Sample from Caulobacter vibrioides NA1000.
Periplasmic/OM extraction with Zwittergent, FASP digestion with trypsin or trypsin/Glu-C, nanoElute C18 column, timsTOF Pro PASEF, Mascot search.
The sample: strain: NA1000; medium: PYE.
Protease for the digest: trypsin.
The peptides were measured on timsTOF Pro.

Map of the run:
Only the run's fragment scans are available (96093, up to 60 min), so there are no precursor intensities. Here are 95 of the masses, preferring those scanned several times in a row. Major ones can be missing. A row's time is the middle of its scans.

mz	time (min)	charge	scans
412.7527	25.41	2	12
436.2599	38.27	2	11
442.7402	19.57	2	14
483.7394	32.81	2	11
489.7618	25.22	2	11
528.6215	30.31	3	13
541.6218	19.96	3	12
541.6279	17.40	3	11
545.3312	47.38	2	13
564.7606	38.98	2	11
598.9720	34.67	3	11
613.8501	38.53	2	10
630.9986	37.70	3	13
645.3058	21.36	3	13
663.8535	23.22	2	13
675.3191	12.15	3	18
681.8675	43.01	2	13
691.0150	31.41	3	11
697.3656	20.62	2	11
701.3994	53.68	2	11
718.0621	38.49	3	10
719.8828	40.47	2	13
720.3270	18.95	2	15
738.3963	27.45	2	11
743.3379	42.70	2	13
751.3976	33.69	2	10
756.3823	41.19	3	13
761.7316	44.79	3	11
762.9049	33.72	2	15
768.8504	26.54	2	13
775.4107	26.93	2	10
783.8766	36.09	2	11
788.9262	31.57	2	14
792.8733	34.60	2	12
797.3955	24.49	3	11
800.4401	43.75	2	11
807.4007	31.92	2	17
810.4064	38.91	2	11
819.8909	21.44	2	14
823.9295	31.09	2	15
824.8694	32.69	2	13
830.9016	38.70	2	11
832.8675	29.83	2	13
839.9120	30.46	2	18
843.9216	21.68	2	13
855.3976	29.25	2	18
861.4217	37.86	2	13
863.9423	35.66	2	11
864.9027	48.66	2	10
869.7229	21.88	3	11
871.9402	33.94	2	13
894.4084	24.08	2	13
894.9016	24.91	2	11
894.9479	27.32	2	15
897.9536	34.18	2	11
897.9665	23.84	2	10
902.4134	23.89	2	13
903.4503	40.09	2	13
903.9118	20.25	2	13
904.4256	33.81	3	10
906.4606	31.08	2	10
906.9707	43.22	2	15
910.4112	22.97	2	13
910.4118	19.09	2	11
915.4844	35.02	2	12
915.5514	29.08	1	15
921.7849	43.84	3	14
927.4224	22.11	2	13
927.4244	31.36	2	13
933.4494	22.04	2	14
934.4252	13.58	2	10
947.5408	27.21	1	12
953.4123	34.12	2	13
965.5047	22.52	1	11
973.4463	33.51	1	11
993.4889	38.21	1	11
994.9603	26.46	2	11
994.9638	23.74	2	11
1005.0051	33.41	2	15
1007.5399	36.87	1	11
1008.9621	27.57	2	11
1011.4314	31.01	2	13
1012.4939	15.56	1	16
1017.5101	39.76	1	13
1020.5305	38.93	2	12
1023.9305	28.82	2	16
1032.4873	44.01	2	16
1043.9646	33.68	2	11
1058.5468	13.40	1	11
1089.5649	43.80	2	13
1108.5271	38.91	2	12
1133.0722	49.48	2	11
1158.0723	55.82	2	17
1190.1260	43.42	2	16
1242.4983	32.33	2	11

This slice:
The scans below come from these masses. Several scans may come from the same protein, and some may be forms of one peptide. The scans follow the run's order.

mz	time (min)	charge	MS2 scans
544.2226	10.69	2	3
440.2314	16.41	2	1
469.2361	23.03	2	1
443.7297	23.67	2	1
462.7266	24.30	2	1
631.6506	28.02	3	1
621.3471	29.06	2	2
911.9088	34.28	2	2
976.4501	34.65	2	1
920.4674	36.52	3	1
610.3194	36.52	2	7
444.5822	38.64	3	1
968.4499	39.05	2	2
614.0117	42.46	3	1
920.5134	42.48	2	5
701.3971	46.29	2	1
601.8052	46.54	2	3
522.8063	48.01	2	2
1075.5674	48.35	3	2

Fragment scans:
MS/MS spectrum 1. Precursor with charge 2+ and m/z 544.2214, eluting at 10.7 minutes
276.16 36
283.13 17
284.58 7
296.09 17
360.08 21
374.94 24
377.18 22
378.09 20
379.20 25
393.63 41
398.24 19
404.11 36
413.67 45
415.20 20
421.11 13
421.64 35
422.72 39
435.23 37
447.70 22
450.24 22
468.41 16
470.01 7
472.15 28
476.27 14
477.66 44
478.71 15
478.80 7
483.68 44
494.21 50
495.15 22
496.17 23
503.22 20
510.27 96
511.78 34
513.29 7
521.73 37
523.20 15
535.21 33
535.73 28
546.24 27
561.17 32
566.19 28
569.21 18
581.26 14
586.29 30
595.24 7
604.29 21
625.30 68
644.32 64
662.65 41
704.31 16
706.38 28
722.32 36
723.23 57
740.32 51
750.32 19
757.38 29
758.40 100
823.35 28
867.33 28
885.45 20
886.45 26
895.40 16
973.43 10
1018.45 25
Sequences that fit:
1. EAM(ox)DDYATR: very high, 99%
Source protein: Acetyl-CoA acetyltransferase (CCNA_00938, A0A0H3C4Z7)
Fragment assignments: 276.16 = y2 | 510.27 = y4 | 535.21 = parent-H2O++ | 625.30 = y5 | 722.32 = y6-H2O | 723.23 = b6-H2O | 740.32 = y6

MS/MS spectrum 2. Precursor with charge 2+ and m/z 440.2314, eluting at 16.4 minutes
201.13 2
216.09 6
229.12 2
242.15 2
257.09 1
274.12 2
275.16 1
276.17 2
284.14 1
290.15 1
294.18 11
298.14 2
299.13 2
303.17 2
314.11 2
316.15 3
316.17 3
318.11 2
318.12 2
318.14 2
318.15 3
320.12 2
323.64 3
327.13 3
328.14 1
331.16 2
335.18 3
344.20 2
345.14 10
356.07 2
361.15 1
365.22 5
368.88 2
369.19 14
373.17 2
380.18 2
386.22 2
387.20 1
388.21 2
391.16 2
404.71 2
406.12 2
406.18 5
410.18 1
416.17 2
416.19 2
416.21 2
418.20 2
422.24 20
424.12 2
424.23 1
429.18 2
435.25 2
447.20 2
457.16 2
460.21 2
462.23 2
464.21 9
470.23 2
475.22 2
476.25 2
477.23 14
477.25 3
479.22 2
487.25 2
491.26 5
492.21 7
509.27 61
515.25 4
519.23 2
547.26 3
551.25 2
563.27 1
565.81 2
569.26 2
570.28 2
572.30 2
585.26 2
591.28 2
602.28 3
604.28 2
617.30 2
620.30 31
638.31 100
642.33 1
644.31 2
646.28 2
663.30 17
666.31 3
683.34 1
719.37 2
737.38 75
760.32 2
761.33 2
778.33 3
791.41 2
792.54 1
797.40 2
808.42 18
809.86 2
Sequences that fit:
1. AAVESGAFK: very high, 99%
Source protein: Acetyl-CoA acetyltransferase (CCNA_00938, A0A0H3C4Z7)
Fragment assignments: 242.15 = b3 | 276.17 = y2-H2O | 294.18 = y2 | 298.14 = int. VES-H2O | 316.15 = int. VES | 345.14 = int. ESGA | 365.22 = y3 | 369.19 = y7++ | 404.71 = y8++ | 422.24 = y4 | 487.25 = a6 | 491.26 = y5-H2O | 509.27 = y5 | 515.25 = b6 | 620.30 = y6-H2O | 638.31 = y6 | 719.37 = y7-H2O | 737.38 = y7 | 808.42 = y8

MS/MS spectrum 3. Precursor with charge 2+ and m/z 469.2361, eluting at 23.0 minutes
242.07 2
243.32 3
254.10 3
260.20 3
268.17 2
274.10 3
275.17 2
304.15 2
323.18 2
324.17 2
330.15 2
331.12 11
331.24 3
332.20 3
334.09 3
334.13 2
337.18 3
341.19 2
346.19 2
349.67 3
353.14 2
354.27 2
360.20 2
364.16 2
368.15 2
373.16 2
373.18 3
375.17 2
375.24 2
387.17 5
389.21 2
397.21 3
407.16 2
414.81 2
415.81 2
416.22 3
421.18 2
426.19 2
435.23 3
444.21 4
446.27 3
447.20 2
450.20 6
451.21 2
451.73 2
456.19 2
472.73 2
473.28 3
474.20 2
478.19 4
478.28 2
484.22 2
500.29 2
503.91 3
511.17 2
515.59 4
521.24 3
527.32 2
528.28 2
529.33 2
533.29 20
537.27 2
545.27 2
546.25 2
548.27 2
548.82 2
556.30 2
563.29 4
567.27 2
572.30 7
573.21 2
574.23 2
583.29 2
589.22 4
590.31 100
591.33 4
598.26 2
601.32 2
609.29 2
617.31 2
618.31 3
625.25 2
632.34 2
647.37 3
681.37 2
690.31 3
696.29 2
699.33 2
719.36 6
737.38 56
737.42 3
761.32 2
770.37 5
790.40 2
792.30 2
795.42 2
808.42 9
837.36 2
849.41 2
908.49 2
Sequences that fit:
1. EAFGSDALK: very high, 99%
Source protein: Ribonuclease D (rnd, A0A0H3CAA2)
Fragment assignments: 260.20 = y2 | 274.10 = int. SDA | 330.15 = b3-H2O | 331.12 = int. GSDA | 331.24 = y3 | 387.17 = b4-H2O | 474.20 = b5-H2O | 533.29 = y5 | 572.30 = y6-H2O | 589.22 = b6-H2O | 590.31 = y6 | 737.38 = y7 | 790.40 = y8-H2O | 808.42 = y8

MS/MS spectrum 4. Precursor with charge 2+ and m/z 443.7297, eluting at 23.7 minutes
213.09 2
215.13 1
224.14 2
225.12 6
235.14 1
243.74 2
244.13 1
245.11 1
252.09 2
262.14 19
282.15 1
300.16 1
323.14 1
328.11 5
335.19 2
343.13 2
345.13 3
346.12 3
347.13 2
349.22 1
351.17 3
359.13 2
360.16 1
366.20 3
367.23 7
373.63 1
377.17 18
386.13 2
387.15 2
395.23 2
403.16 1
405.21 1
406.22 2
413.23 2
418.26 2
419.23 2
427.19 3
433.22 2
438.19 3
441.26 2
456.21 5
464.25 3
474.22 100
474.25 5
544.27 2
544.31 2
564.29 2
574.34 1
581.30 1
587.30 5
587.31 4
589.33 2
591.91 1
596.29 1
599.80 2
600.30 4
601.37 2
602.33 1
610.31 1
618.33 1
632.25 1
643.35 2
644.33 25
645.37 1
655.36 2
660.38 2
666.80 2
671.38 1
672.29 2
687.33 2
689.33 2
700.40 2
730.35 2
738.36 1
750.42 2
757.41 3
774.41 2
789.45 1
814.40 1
Sequences that fit:
1. ELGIPDDK: very high, 99%
Source protein: Acetyl-CoA acetyltransferase (CCNA_00938, A0A0H3C4Z7)
Fragment assignments: 213.09 = int. PD | 225.12 = b2-H2O | 244.13 = y2-H2O | 245.11 = y2-NH3 | 262.14 = y2 | 282.15 = b3-H2O | 300.16 = b3 | 328.11 = int. PDD | 377.17 = y3 | 395.23 = b4-H2O | 456.21 = y4-H2O | 474.22 = y4 | 587.30 = y5 | 644.33 = y6 | 757.41 = y7

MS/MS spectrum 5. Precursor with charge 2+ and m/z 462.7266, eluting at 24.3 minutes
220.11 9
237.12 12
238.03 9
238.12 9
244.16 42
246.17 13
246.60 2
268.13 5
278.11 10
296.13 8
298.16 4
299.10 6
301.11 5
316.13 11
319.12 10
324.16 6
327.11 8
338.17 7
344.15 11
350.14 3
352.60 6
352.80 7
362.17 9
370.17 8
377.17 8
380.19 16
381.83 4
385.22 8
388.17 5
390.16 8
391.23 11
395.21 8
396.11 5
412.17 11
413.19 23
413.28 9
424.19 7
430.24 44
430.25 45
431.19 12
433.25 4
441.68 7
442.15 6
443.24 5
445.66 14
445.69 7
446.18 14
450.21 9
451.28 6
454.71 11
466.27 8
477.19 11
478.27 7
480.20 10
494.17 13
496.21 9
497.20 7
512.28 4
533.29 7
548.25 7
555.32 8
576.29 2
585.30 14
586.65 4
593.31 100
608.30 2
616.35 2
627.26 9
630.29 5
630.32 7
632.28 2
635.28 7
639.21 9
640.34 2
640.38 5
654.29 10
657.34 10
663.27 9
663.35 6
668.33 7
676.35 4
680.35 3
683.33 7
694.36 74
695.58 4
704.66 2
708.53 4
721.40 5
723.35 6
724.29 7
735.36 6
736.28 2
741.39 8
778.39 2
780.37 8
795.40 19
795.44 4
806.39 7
Sequences that fit:
1. ETTYWPK: very high, 99%
Source protein: Ribonuclease D (rnd, A0A0H3CAA2)
Fragment assignments: 244.16 = y2 | 430.25 = y3 | 548.25 = int. TYWP | 593.31 = y4 | 676.35 = y5-H2O | 694.36 = y5 | 795.40 = y6

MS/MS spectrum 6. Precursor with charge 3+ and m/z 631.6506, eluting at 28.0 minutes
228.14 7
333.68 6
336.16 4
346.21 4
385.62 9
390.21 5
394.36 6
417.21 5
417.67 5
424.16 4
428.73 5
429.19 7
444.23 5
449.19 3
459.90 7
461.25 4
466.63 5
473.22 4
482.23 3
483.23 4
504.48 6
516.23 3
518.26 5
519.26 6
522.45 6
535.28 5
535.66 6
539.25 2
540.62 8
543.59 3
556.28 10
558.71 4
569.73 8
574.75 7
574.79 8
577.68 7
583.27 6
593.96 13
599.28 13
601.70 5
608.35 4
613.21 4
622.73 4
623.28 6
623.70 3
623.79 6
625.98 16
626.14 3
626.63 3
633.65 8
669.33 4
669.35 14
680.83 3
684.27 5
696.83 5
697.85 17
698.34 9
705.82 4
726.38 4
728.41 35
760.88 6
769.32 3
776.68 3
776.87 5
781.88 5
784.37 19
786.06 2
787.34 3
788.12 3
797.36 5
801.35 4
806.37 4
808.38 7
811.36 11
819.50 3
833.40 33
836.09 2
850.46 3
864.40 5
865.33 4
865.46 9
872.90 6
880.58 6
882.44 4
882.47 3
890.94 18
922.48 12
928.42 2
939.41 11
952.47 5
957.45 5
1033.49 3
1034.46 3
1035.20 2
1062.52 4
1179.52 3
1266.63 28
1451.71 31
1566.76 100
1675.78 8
Sequences that fit:
1. LNVN(deam)GGAC(cam)ALGHPIGASGAR: high, 95%
Source protein: Acetyl-CoA acetyltransferase (CCNA_00938, A0A0H3C4Z7)
Fragment assignments: 228.14 = b2 | 390.21 = y4 | 461.25 = y5 | 482.23 = b5-NH3 | 518.26 = y6 | 539.25 = b6-NH3 | 556.28 = b6 | 583.27 = b12++ | 593.96 = y19+++ | 623.28 = b13-NH3++ | 623.79 = b13-NH3++ isotope | 625.98 = parent-NH3+++ | 669.33 = y14++ | 697.85 = y15++ | 728.41 = y8 | 769.32 = b8-H2O | 787.34 = b8 | 833.40 = y18++ | 865.46 = y9 | 922.48 = y10 | 1266.63 = y13 | 1451.71 = y16 | 1566.76 = y17

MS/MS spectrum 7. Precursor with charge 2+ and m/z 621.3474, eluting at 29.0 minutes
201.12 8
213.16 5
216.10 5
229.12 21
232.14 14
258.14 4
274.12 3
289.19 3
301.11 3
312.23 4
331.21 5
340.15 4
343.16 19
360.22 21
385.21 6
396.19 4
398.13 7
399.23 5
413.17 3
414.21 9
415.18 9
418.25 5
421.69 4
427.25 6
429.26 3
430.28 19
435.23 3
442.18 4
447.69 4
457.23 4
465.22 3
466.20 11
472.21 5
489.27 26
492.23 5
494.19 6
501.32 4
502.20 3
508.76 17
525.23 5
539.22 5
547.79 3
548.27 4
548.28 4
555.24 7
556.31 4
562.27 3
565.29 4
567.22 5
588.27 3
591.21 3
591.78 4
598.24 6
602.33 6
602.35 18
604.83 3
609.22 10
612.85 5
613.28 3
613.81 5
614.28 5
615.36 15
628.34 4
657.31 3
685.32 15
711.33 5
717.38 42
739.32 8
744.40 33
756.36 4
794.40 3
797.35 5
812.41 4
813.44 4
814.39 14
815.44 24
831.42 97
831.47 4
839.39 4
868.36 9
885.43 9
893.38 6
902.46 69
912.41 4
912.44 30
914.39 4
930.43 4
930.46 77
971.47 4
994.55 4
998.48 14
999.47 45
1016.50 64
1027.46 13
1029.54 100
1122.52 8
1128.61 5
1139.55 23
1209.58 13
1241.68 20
Sequences that fit: unassigned

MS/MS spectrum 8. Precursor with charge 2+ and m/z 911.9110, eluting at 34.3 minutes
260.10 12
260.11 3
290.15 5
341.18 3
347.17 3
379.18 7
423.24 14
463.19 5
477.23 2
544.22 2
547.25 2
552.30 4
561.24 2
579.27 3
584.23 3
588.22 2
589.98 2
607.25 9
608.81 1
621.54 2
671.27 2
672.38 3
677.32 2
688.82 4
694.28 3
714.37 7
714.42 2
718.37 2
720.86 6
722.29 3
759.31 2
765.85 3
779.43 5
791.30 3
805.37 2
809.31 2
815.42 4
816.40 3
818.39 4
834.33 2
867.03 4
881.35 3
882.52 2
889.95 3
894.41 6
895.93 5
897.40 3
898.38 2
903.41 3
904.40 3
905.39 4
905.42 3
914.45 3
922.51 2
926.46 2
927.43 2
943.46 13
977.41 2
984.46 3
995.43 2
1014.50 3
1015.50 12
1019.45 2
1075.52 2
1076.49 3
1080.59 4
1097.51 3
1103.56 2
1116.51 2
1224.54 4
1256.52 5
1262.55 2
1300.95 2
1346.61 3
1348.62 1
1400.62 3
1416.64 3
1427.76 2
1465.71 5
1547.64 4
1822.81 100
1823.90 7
Sequences that fit:
1. MGAFAEDSAQTYQFTR: very high, 99%
Source protein: Acetyl-CoA acetyltransferase (CCNA_00938, A0A0H3C4Z7)
Fragment assignments: 260.11 = b3 | 423.24 = y3 | 607.25 = b6 | 714.37 = y5 | 722.29 = b7 | 791.30 = b8-H2O | 809.31 = b8 | 815.42 = y6 | 903.41 = parent-NH3++ | 943.46 = y7 | 1014.50 = y8 | 1416.64 = y12 | 1547.64 = b14 | 1822.81 = parent

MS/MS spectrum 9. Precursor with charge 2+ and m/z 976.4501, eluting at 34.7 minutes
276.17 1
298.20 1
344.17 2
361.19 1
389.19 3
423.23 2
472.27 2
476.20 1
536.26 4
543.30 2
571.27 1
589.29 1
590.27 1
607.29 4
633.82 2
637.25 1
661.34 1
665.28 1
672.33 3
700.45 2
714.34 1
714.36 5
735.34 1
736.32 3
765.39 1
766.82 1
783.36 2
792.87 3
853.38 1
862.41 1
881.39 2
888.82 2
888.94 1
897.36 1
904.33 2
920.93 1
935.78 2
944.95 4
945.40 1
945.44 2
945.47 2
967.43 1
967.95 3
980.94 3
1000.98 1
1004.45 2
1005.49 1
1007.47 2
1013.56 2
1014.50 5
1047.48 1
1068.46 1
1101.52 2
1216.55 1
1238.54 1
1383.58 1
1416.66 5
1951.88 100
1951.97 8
Compared with scan 8, this peptide measures about 129.08 Da heavier. Recurring here: that scan's y3, y5, y8 and y12. Shifted by that mass: scan 8's b3 to 389.19 (b4 here), b6 to 736.32 (b7 here).
Sequences that fit:
1. LM(ox)GAFAEDSAQTYQFTR: very high, 99%
Source protein: Acetyl-CoA acetyltransferase (CCNA_00938, A0A0H3C4Z7)
Fragment assignments: 276.17 = y2 | 361.19 = a4 | 389.19 = b4 | 423.23 = y3 | 536.26 = b5 | 589.29 = b6-H2O | 607.29 = b6 | 714.36 = y5 | 736.32 = b7 | 945.44 = b10-CH4SO | 967.43 = parent-H2O++ | 1014.50 = y8 | 1101.52 = y9 | 1216.55 = y10 | 1238.54 = b12 | 1383.58 = b13-H2O | 1416.66 = y12 | 1951.88 = parent

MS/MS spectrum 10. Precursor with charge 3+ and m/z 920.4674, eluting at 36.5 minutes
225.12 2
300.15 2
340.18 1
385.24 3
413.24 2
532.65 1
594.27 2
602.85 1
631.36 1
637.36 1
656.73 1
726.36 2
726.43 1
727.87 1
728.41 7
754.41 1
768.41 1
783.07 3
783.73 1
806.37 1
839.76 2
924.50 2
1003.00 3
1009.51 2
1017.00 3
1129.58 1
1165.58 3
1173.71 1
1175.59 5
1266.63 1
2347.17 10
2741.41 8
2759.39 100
Sequences that fit:
1. ELGIPDDKLNVNGGAC(cam)ALGHPIGASGAR: low, 60%
2. other: low, 40%
Source protein: Acetyl-CoA acetyltransferase (CCNA_00938, A0A0H3C4Z7), if the peptide is right
Fragment assignments: 225.12 = b2-H2O | 300.15 = b3 | 385.24 = a4 | 413.24 = b4 | 631.36 = y7 | 726.36 = y16++ | 728.41 = y8 | 839.76 = y26+++ | 1165.58 = y24-NH3++ | 1266.63 = y13 | 2347.17 = y24 | 2759.39 = parent

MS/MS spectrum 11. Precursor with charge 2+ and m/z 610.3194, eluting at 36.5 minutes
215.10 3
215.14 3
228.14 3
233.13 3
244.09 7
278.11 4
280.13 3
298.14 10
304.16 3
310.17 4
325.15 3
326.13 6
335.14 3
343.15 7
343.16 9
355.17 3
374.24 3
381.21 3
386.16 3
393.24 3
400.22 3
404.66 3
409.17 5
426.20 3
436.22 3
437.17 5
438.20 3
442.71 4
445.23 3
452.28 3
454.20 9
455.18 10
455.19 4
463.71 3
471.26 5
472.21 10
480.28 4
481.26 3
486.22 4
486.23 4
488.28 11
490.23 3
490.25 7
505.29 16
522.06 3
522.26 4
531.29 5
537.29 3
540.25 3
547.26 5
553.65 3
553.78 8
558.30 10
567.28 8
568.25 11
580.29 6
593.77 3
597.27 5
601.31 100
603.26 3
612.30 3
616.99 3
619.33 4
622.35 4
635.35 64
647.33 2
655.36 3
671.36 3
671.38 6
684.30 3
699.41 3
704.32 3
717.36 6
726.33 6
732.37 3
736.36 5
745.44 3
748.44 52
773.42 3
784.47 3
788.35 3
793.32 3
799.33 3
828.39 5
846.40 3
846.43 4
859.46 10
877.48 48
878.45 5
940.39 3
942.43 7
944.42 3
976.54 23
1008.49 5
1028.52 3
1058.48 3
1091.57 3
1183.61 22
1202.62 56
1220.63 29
Sequences that fit:
1. QDVEIFNNLK: very high, 99%
Source protein: Ribonuclease D (rnd, A0A0H3CAA2)
Fragment assignments: 228.14 = int. NL | 244.09 = b2 | 325.15 = b3-H2O | 326.13 = b3-NH3 | 343.16 = b3 | 374.24 = y3 | 454.20 = b4-H2O | 455.18 = b4-NH3 | 471.26 = y4-NH3 | 472.21 = b4 | 488.28 = y4 | 537.29 = y9-H2O++ | 567.28 = b5-H2O | 568.25 = b5-NH3 | 601.31 = parent-H2O++ | 635.35 = y5 | 732.37 = b6 | 748.44 = y6 | 828.39 = b7-H2O | 846.40 = b7 | 859.46 = y7-H2O | 877.48 = y7 | 942.43 = b8-H2O | 976.54 = y8 | 1091.57 = y9

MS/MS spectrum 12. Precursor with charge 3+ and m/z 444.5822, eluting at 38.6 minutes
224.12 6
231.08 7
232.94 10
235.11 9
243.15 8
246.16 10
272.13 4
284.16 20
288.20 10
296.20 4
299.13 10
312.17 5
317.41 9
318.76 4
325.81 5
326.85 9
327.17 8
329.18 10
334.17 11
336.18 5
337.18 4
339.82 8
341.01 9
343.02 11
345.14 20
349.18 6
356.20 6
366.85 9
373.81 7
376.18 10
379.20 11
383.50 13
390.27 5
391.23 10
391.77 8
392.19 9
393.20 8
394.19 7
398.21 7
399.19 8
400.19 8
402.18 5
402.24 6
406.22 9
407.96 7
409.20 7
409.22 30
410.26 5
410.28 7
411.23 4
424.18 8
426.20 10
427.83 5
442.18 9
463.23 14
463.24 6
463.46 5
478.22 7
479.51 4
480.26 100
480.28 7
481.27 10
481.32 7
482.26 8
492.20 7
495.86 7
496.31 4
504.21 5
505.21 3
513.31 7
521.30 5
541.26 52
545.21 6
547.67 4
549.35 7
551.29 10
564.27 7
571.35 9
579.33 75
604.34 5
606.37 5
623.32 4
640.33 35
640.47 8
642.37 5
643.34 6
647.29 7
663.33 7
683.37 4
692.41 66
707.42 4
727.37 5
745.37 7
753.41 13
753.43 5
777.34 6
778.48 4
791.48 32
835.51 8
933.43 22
Sequences that fit:
1. SAADPVVIVAYAR: very high, 99%
Source protein: Acetyl-CoA acetyltransferase (CCNA_00938, A0A0H3C4Z7)
Fragment assignments: 246.16 = y2 | 296.20 = int. PVV | 334.17 = int. VAY | 345.14 = b4 | 392.19 = y3-NH3 | 409.22 = y3 | 411.23 = int. DPVV | 424.18 = b5-H2O | 463.23 = y4-NH3 | 480.26 = y4 | 541.26 = b6 | 579.33 = y5 | 640.33 = b7 | 692.41 = y6 | 753.41 = b8 | 791.48 = y7

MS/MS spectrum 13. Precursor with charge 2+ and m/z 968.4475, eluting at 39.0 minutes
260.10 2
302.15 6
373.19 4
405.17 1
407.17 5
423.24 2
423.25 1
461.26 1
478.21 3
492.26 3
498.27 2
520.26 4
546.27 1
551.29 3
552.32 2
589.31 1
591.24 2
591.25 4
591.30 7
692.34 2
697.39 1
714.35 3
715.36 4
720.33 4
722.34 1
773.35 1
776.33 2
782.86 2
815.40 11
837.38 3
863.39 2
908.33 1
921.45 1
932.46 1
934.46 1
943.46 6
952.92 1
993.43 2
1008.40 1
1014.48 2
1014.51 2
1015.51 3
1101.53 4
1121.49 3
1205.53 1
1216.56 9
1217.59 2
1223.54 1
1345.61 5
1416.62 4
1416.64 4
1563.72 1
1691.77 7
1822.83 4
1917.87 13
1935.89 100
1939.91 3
Relative to scan 9, this peptide measures about 16.01 Da lighter. Recurring here: scan 9's y3, y5, y8, y9, y10 and y12. Moved by the same mass: that scan's b4 to 373.19, b5 to 520.26, b6 to 591.30.
Sequences that fit:
1. LMGAFAEDSAQTYQFTR: very high, 99%
Source protein: Acetyl-CoA acetyltransferase (CCNA_00938, A0A0H3C4Z7)
Fragment assignments: 260.10 = int. MGA | 302.15 = b3 | 373.19 = b4 | 407.17 = int. MGAF | 423.24 = y3 | 492.26 = a5 | 520.26 = b5 | 551.29 = y4 | 591.30 = b6 | 692.34 = a7 | 714.35 = y5 | 720.33 = b7 | 773.35 = y13-H2O++ | 815.40 = y6 | 837.38 = y15-H2O++ | 943.46 = y7 | 993.43 = b10 | 1014.51 = y8 | 1015.51 = y8 isotope | 1101.53 = y9 | 1121.49 = b11 | 1205.53 = b12-NH3 | 1216.56 = y10 | 1345.61 = y11 | 1416.64 = y12 | 1563.72 = y13 | 1691.77 = y15 | 1822.83 = y16 | 1935.89 = parent

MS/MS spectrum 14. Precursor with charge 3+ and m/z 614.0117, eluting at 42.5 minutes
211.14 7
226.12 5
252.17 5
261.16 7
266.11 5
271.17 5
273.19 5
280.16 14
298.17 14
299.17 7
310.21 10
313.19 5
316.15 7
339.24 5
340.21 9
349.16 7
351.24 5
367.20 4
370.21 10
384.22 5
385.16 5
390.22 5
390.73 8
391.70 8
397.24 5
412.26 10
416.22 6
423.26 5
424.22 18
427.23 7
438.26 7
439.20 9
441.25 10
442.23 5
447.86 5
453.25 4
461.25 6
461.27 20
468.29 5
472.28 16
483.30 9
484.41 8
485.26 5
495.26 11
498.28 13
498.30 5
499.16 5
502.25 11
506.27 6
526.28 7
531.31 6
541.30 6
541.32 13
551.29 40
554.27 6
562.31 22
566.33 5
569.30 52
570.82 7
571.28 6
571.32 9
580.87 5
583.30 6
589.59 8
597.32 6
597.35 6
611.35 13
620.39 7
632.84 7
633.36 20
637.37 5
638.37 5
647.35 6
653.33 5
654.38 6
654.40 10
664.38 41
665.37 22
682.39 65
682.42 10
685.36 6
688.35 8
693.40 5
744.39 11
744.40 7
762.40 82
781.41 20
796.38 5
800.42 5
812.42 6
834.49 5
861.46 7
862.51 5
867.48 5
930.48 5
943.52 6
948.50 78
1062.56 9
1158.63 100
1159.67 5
Sequences that fit:
1. QAALGAGLPLSVEATTVNK: very high, 99%
Source protein: Acetyl-CoA acetyltransferase (CCNA_00938, A0A0H3C4Z7)
Fragment assignments: 211.14 = int. LP | 261.16 = y2 | 280.16 = int. PLS-H2O | 298.17 = int. PLS | 299.17 = int. LGAG | 313.19 = int. AALG | 316.15 = int. SVE | 367.20 = b4-NH3 | 384.22 = b4 | 397.24 = int. PLSV | 424.22 = b5-NH3 | 441.25 = b5 | 461.27 = y4 | 495.26 = b6-NH3 | 526.28 = int. PLSVE | 551.29 = b7-H2O | 562.31 = y5 | 569.30 = b7 | 570.82 = y11-H2O++ | 571.32 = y18+++ | 597.32 = int. PLSVEA | 633.36 = y6 | 654.40 = a8 | 664.38 = b8-H2O | 665.37 = b8-NH3 | 682.39 = b8 | 744.39 = y7-H2O | 762.40 = y7 | 861.46 = y8 | 930.48 = y9-H2O | 948.50 = y9 | 1158.63 = y11

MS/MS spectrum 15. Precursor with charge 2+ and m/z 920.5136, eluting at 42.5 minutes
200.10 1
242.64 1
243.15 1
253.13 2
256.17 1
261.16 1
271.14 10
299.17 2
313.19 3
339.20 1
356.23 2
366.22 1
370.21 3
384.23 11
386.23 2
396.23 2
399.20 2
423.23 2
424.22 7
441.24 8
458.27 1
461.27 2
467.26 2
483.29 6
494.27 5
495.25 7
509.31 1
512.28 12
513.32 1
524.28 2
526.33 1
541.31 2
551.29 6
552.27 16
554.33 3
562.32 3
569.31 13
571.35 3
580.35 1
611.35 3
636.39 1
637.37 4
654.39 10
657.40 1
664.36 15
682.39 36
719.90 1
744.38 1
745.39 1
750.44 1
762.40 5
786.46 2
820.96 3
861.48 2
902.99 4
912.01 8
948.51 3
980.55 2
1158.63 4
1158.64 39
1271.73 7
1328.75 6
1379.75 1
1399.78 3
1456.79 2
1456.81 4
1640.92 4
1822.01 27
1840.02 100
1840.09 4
The same neutral mass as scan 14, at another charge and at about the same time. Recurring here: scan 14's b8, y2, y4, y5, y7, y8, y9 and y11.
Sequences that fit:
1. QAALGAGLPLSVEATTVNK: very high, 99%
Source protein: Acetyl-CoA acetyltransferase (CCNA_00938, A0A0H3C4Z7)
Fragment assignments: 200.10 = b2 | 243.15 = a3 | 253.13 = b3-H2O | 256.17 = int. AAL | 261.16 = y2 | 271.14 = b3 | 299.17 = int. LGAG | 313.19 = int. AALG | 339.20 = int. AGLP | 356.23 = a4 | 366.22 = b4-H2O | 384.23 = b4 | 423.23 = b5-H2O | 424.22 = b5-NH3 | 441.24 = b5 | 461.27 = y4 | 494.27 = b6-H2O | 495.25 = b6-NH3 | 512.28 = b6 | 541.31 = a7 | 551.29 = b7-H2O | 552.27 = b7-NH3 | 562.32 = y5 | 569.31 = b7 | 654.39 = a8 | 682.39 = b8 | 719.90 = y15-H2O++ | 744.38 = y7-H2O | 762.40 = y7 | 820.96 = y17++ | 861.48 = y8 | 912.01 = parent-NH3++ | 948.51 = y9 | 1158.64 = y11 | 1271.73 = y12 | 1328.75 = y13 | 1379.75 = b15 | 1399.78 = y14 | 1456.79 = y15 | 1640.92 = y17 | 1840.02 = parent

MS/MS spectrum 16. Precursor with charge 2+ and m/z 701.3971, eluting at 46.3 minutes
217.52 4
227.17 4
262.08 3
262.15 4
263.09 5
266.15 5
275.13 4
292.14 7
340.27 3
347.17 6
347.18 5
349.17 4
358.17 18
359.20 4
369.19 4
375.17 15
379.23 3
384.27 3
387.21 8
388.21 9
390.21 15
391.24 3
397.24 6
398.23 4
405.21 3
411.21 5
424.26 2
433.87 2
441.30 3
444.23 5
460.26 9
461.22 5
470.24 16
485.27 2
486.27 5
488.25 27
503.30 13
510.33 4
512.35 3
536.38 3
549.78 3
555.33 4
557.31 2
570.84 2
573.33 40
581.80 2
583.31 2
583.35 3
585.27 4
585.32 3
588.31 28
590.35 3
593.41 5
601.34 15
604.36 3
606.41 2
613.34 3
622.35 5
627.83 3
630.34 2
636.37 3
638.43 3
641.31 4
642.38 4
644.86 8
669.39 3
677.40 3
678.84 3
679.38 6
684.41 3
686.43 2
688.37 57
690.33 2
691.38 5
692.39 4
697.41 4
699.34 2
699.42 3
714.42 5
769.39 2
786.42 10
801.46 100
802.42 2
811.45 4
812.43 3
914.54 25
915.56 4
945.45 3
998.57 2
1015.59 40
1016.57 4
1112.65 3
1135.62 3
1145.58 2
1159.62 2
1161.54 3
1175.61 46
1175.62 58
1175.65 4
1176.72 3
Sequences that fit:
1. ILC(cam)TLINALQSR: very high, 99%
Source protein: Acetyl-CoA acetyltransferase (CCNA_00938, A0A0H3C4Z7)
Fragment assignments: 227.17 = b2 | 262.15 = y2 | 359.20 = a3 | 369.19 = b3-H2O | 387.21 = b3 | 390.21 = y3 | 460.26 = a4 | 470.24 = b4-H2O | 485.27 = y4-H2O | 486.27 = y4-NH3 | 488.25 = b4 | 503.30 = y4 | 557.31 = y5-NH3 | 588.31 = y10++ | 601.34 = b5 | 644.86 = y11++ | 686.43 = a6 | 688.37 = y6 | 692.39 = parent-H2O++ | 714.42 = b6 | 801.46 = y7 | 811.45 = b7-NH3 | 914.54 = y8 | 998.57 = y9-NH3 | 1015.59 = y9 | 1175.62 = y10

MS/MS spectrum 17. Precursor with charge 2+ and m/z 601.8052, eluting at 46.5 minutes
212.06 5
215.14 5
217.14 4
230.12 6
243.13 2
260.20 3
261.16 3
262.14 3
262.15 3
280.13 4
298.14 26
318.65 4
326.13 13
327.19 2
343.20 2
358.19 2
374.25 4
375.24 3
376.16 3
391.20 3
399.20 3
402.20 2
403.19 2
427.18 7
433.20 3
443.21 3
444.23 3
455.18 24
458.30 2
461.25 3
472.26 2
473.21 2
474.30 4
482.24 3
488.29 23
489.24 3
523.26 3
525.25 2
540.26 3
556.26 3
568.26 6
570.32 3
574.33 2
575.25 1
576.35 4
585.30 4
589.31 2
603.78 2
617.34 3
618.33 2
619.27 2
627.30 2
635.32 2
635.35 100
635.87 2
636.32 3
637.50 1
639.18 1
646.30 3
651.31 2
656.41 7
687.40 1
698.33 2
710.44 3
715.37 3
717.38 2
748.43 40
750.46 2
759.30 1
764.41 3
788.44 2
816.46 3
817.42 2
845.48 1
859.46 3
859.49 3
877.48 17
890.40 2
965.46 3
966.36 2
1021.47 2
Relative to scan 11, the neutral mass is about 17.03 Da lighter. The peaks in common include that scan's y4, y5, y6 and y7. Moved by the same mass: that scan's b3 to 326.13, b4 to 455.18.
Sequences that fit:
1. (pyro)-QDVEIFNNLK: very high, 99%
Source protein: Ribonuclease D (rnd, A0A0H3CAA2)
Fragment assignments: 260.20 = y2 | 261.16 = int. IF | 298.14 = a3 | 326.13 = b3 | 376.16 = int. FNN | 427.18 = a4 | 455.18 = b4 | 488.29 = y4 | 540.26 = a5 | 568.26 = b5 | 618.33 = y5-NH3 | 635.35 = y5 | 748.43 = y6 | 859.46 = y7-H2O | 877.48 = y7

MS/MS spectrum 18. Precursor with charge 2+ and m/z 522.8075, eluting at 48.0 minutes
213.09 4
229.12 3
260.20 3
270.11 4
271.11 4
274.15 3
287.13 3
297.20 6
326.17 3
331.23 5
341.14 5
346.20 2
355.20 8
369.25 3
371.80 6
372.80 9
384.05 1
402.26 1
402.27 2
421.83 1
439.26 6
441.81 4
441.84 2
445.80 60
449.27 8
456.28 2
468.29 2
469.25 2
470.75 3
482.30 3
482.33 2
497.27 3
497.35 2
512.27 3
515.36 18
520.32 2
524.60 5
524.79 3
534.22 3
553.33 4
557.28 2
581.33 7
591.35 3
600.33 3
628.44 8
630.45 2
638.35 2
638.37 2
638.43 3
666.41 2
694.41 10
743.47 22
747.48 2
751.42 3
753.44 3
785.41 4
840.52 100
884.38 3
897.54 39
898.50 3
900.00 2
Sequences that fit:
1. FGPDLLAAIK: very high, 99%
Source protein: Ribonuclease D (rnd, A0A0H3CAA2)
Fragment assignments: 213.09 = int. PD | 229.12 = int. DL | 260.20 = y2 | 270.11 = int. GPD | 274.15 = a3 | 331.23 = y3 | 369.25 = int. LLAA | 402.27 = y4 | 439.26 = int. PDLL | 449.27 = y9++ | 515.36 = y5 | 581.33 = int. PDLLAA | 628.44 = y6 | 743.47 = y7 | 785.41 = b8 | 840.52 = y8 | 897.54 = y9 | 898.50 = b9

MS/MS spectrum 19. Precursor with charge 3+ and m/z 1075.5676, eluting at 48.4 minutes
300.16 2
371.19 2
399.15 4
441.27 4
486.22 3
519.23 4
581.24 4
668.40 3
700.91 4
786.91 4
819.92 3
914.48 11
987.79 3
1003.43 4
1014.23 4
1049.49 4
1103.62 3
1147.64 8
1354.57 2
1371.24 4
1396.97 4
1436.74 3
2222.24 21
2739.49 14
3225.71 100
Sequences that fit:
1. DALADPEGYAPVVDKPGPPPPQNAGAVVELLK: low, 60%
2. other: low, 40%
Source protein: Ribonuclease D (rnd, A0A0H3CAA2), if the peptide is right
Fragment assignments: 300.16 = b3 | 371.19 = b4 | 399.15 = int. DPEG | 441.27 = y9-H2O++ | 486.22 = b5 | 819.92 = b16++ | 1003.43 = b10 | 2222.24 = y22 | 2739.49 = y27

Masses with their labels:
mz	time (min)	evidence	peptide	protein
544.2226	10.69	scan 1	EAM(ox)DDYATR	Acetyl-CoA acetyltransferase (A0A0H3C4Z7)
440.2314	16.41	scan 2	AAVESGAFK	Acetyl-CoA acetyltransferase (A0A0H3C4Z7)
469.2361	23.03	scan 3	EAFGSDALK	rnd
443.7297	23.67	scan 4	ELGIPDDK	Acetyl-CoA acetyltransferase (A0A0H3C4Z7)
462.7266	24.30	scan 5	ETTYWPK	rnd
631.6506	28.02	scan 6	LNVN(deam)GGAC(cam)ALGHPIGASGAR	Acetyl-CoA acetyltransferase (A0A0H3C4Z7)
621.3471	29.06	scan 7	unassigned	-
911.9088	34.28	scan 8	MGAFAEDSAQTYQFTR	Acetyl-CoA acetyltransferase (A0A0H3C4Z7)
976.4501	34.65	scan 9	LM(ox)GAFAEDSAQTYQFTR	Acetyl-CoA acetyltransferase (A0A0H3C4Z7)
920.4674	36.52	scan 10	ELGIPDDKLNVNGGAC(cam)ALGHPIGASGAR (uncertain)	Acetyl-CoA acetyltransferase (A0A0H3C4Z7), if the peptide is right
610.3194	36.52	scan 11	QDVEIFNNLK	rnd
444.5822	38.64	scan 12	SAADPVVIVAYAR	Acetyl-CoA acetyltransferase (A0A0H3C4Z7)
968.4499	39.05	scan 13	LMGAFAEDSAQTYQFTR	Acetyl-CoA acetyltransferase (A0A0H3C4Z7)
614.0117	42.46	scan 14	QAALGAGLPLSVEATTVNK	Acetyl-CoA acetyltransferase (A0A0H3C4Z7)
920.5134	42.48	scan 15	QAALGAGLPLSVEATTVNK	Acetyl-CoA acetyltransferase (A0A0H3C4Z7)
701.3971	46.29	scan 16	ILC(cam)TLINALQSR	Acetyl-CoA acetyltransferase (A0A0H3C4Z7)
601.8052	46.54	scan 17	(pyro)-QDVEIFNNLK	rnd
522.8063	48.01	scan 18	FGPDLLAAIK	rnd
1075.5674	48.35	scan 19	DALADPEGYAPVVDKPGPPPPQNAGAVVELLK (uncertain)	rnd, if the peptide is right

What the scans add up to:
- Scans 1, 2, 4, 6, 8, 9, 12, 13, 14, 15 and 16: 9 peptides of Acetyl-CoA acetyltransferase (CCNA_00938, A0A0H3C4Z7). These scans cover residues 2-14, 71-89, 160-185, 192-200 and 332-371 of its 395 residues. Scan 10 may belong here too.
- Scans 3, 5, 11, 17 and 18: 4 peptides of Ribonuclease D (rnd, A0A0H3CAA2). These scans cover residues 32-38, 83-92, 270-279 and 354-362 of its 389 residues. Scan 19 may belong here too.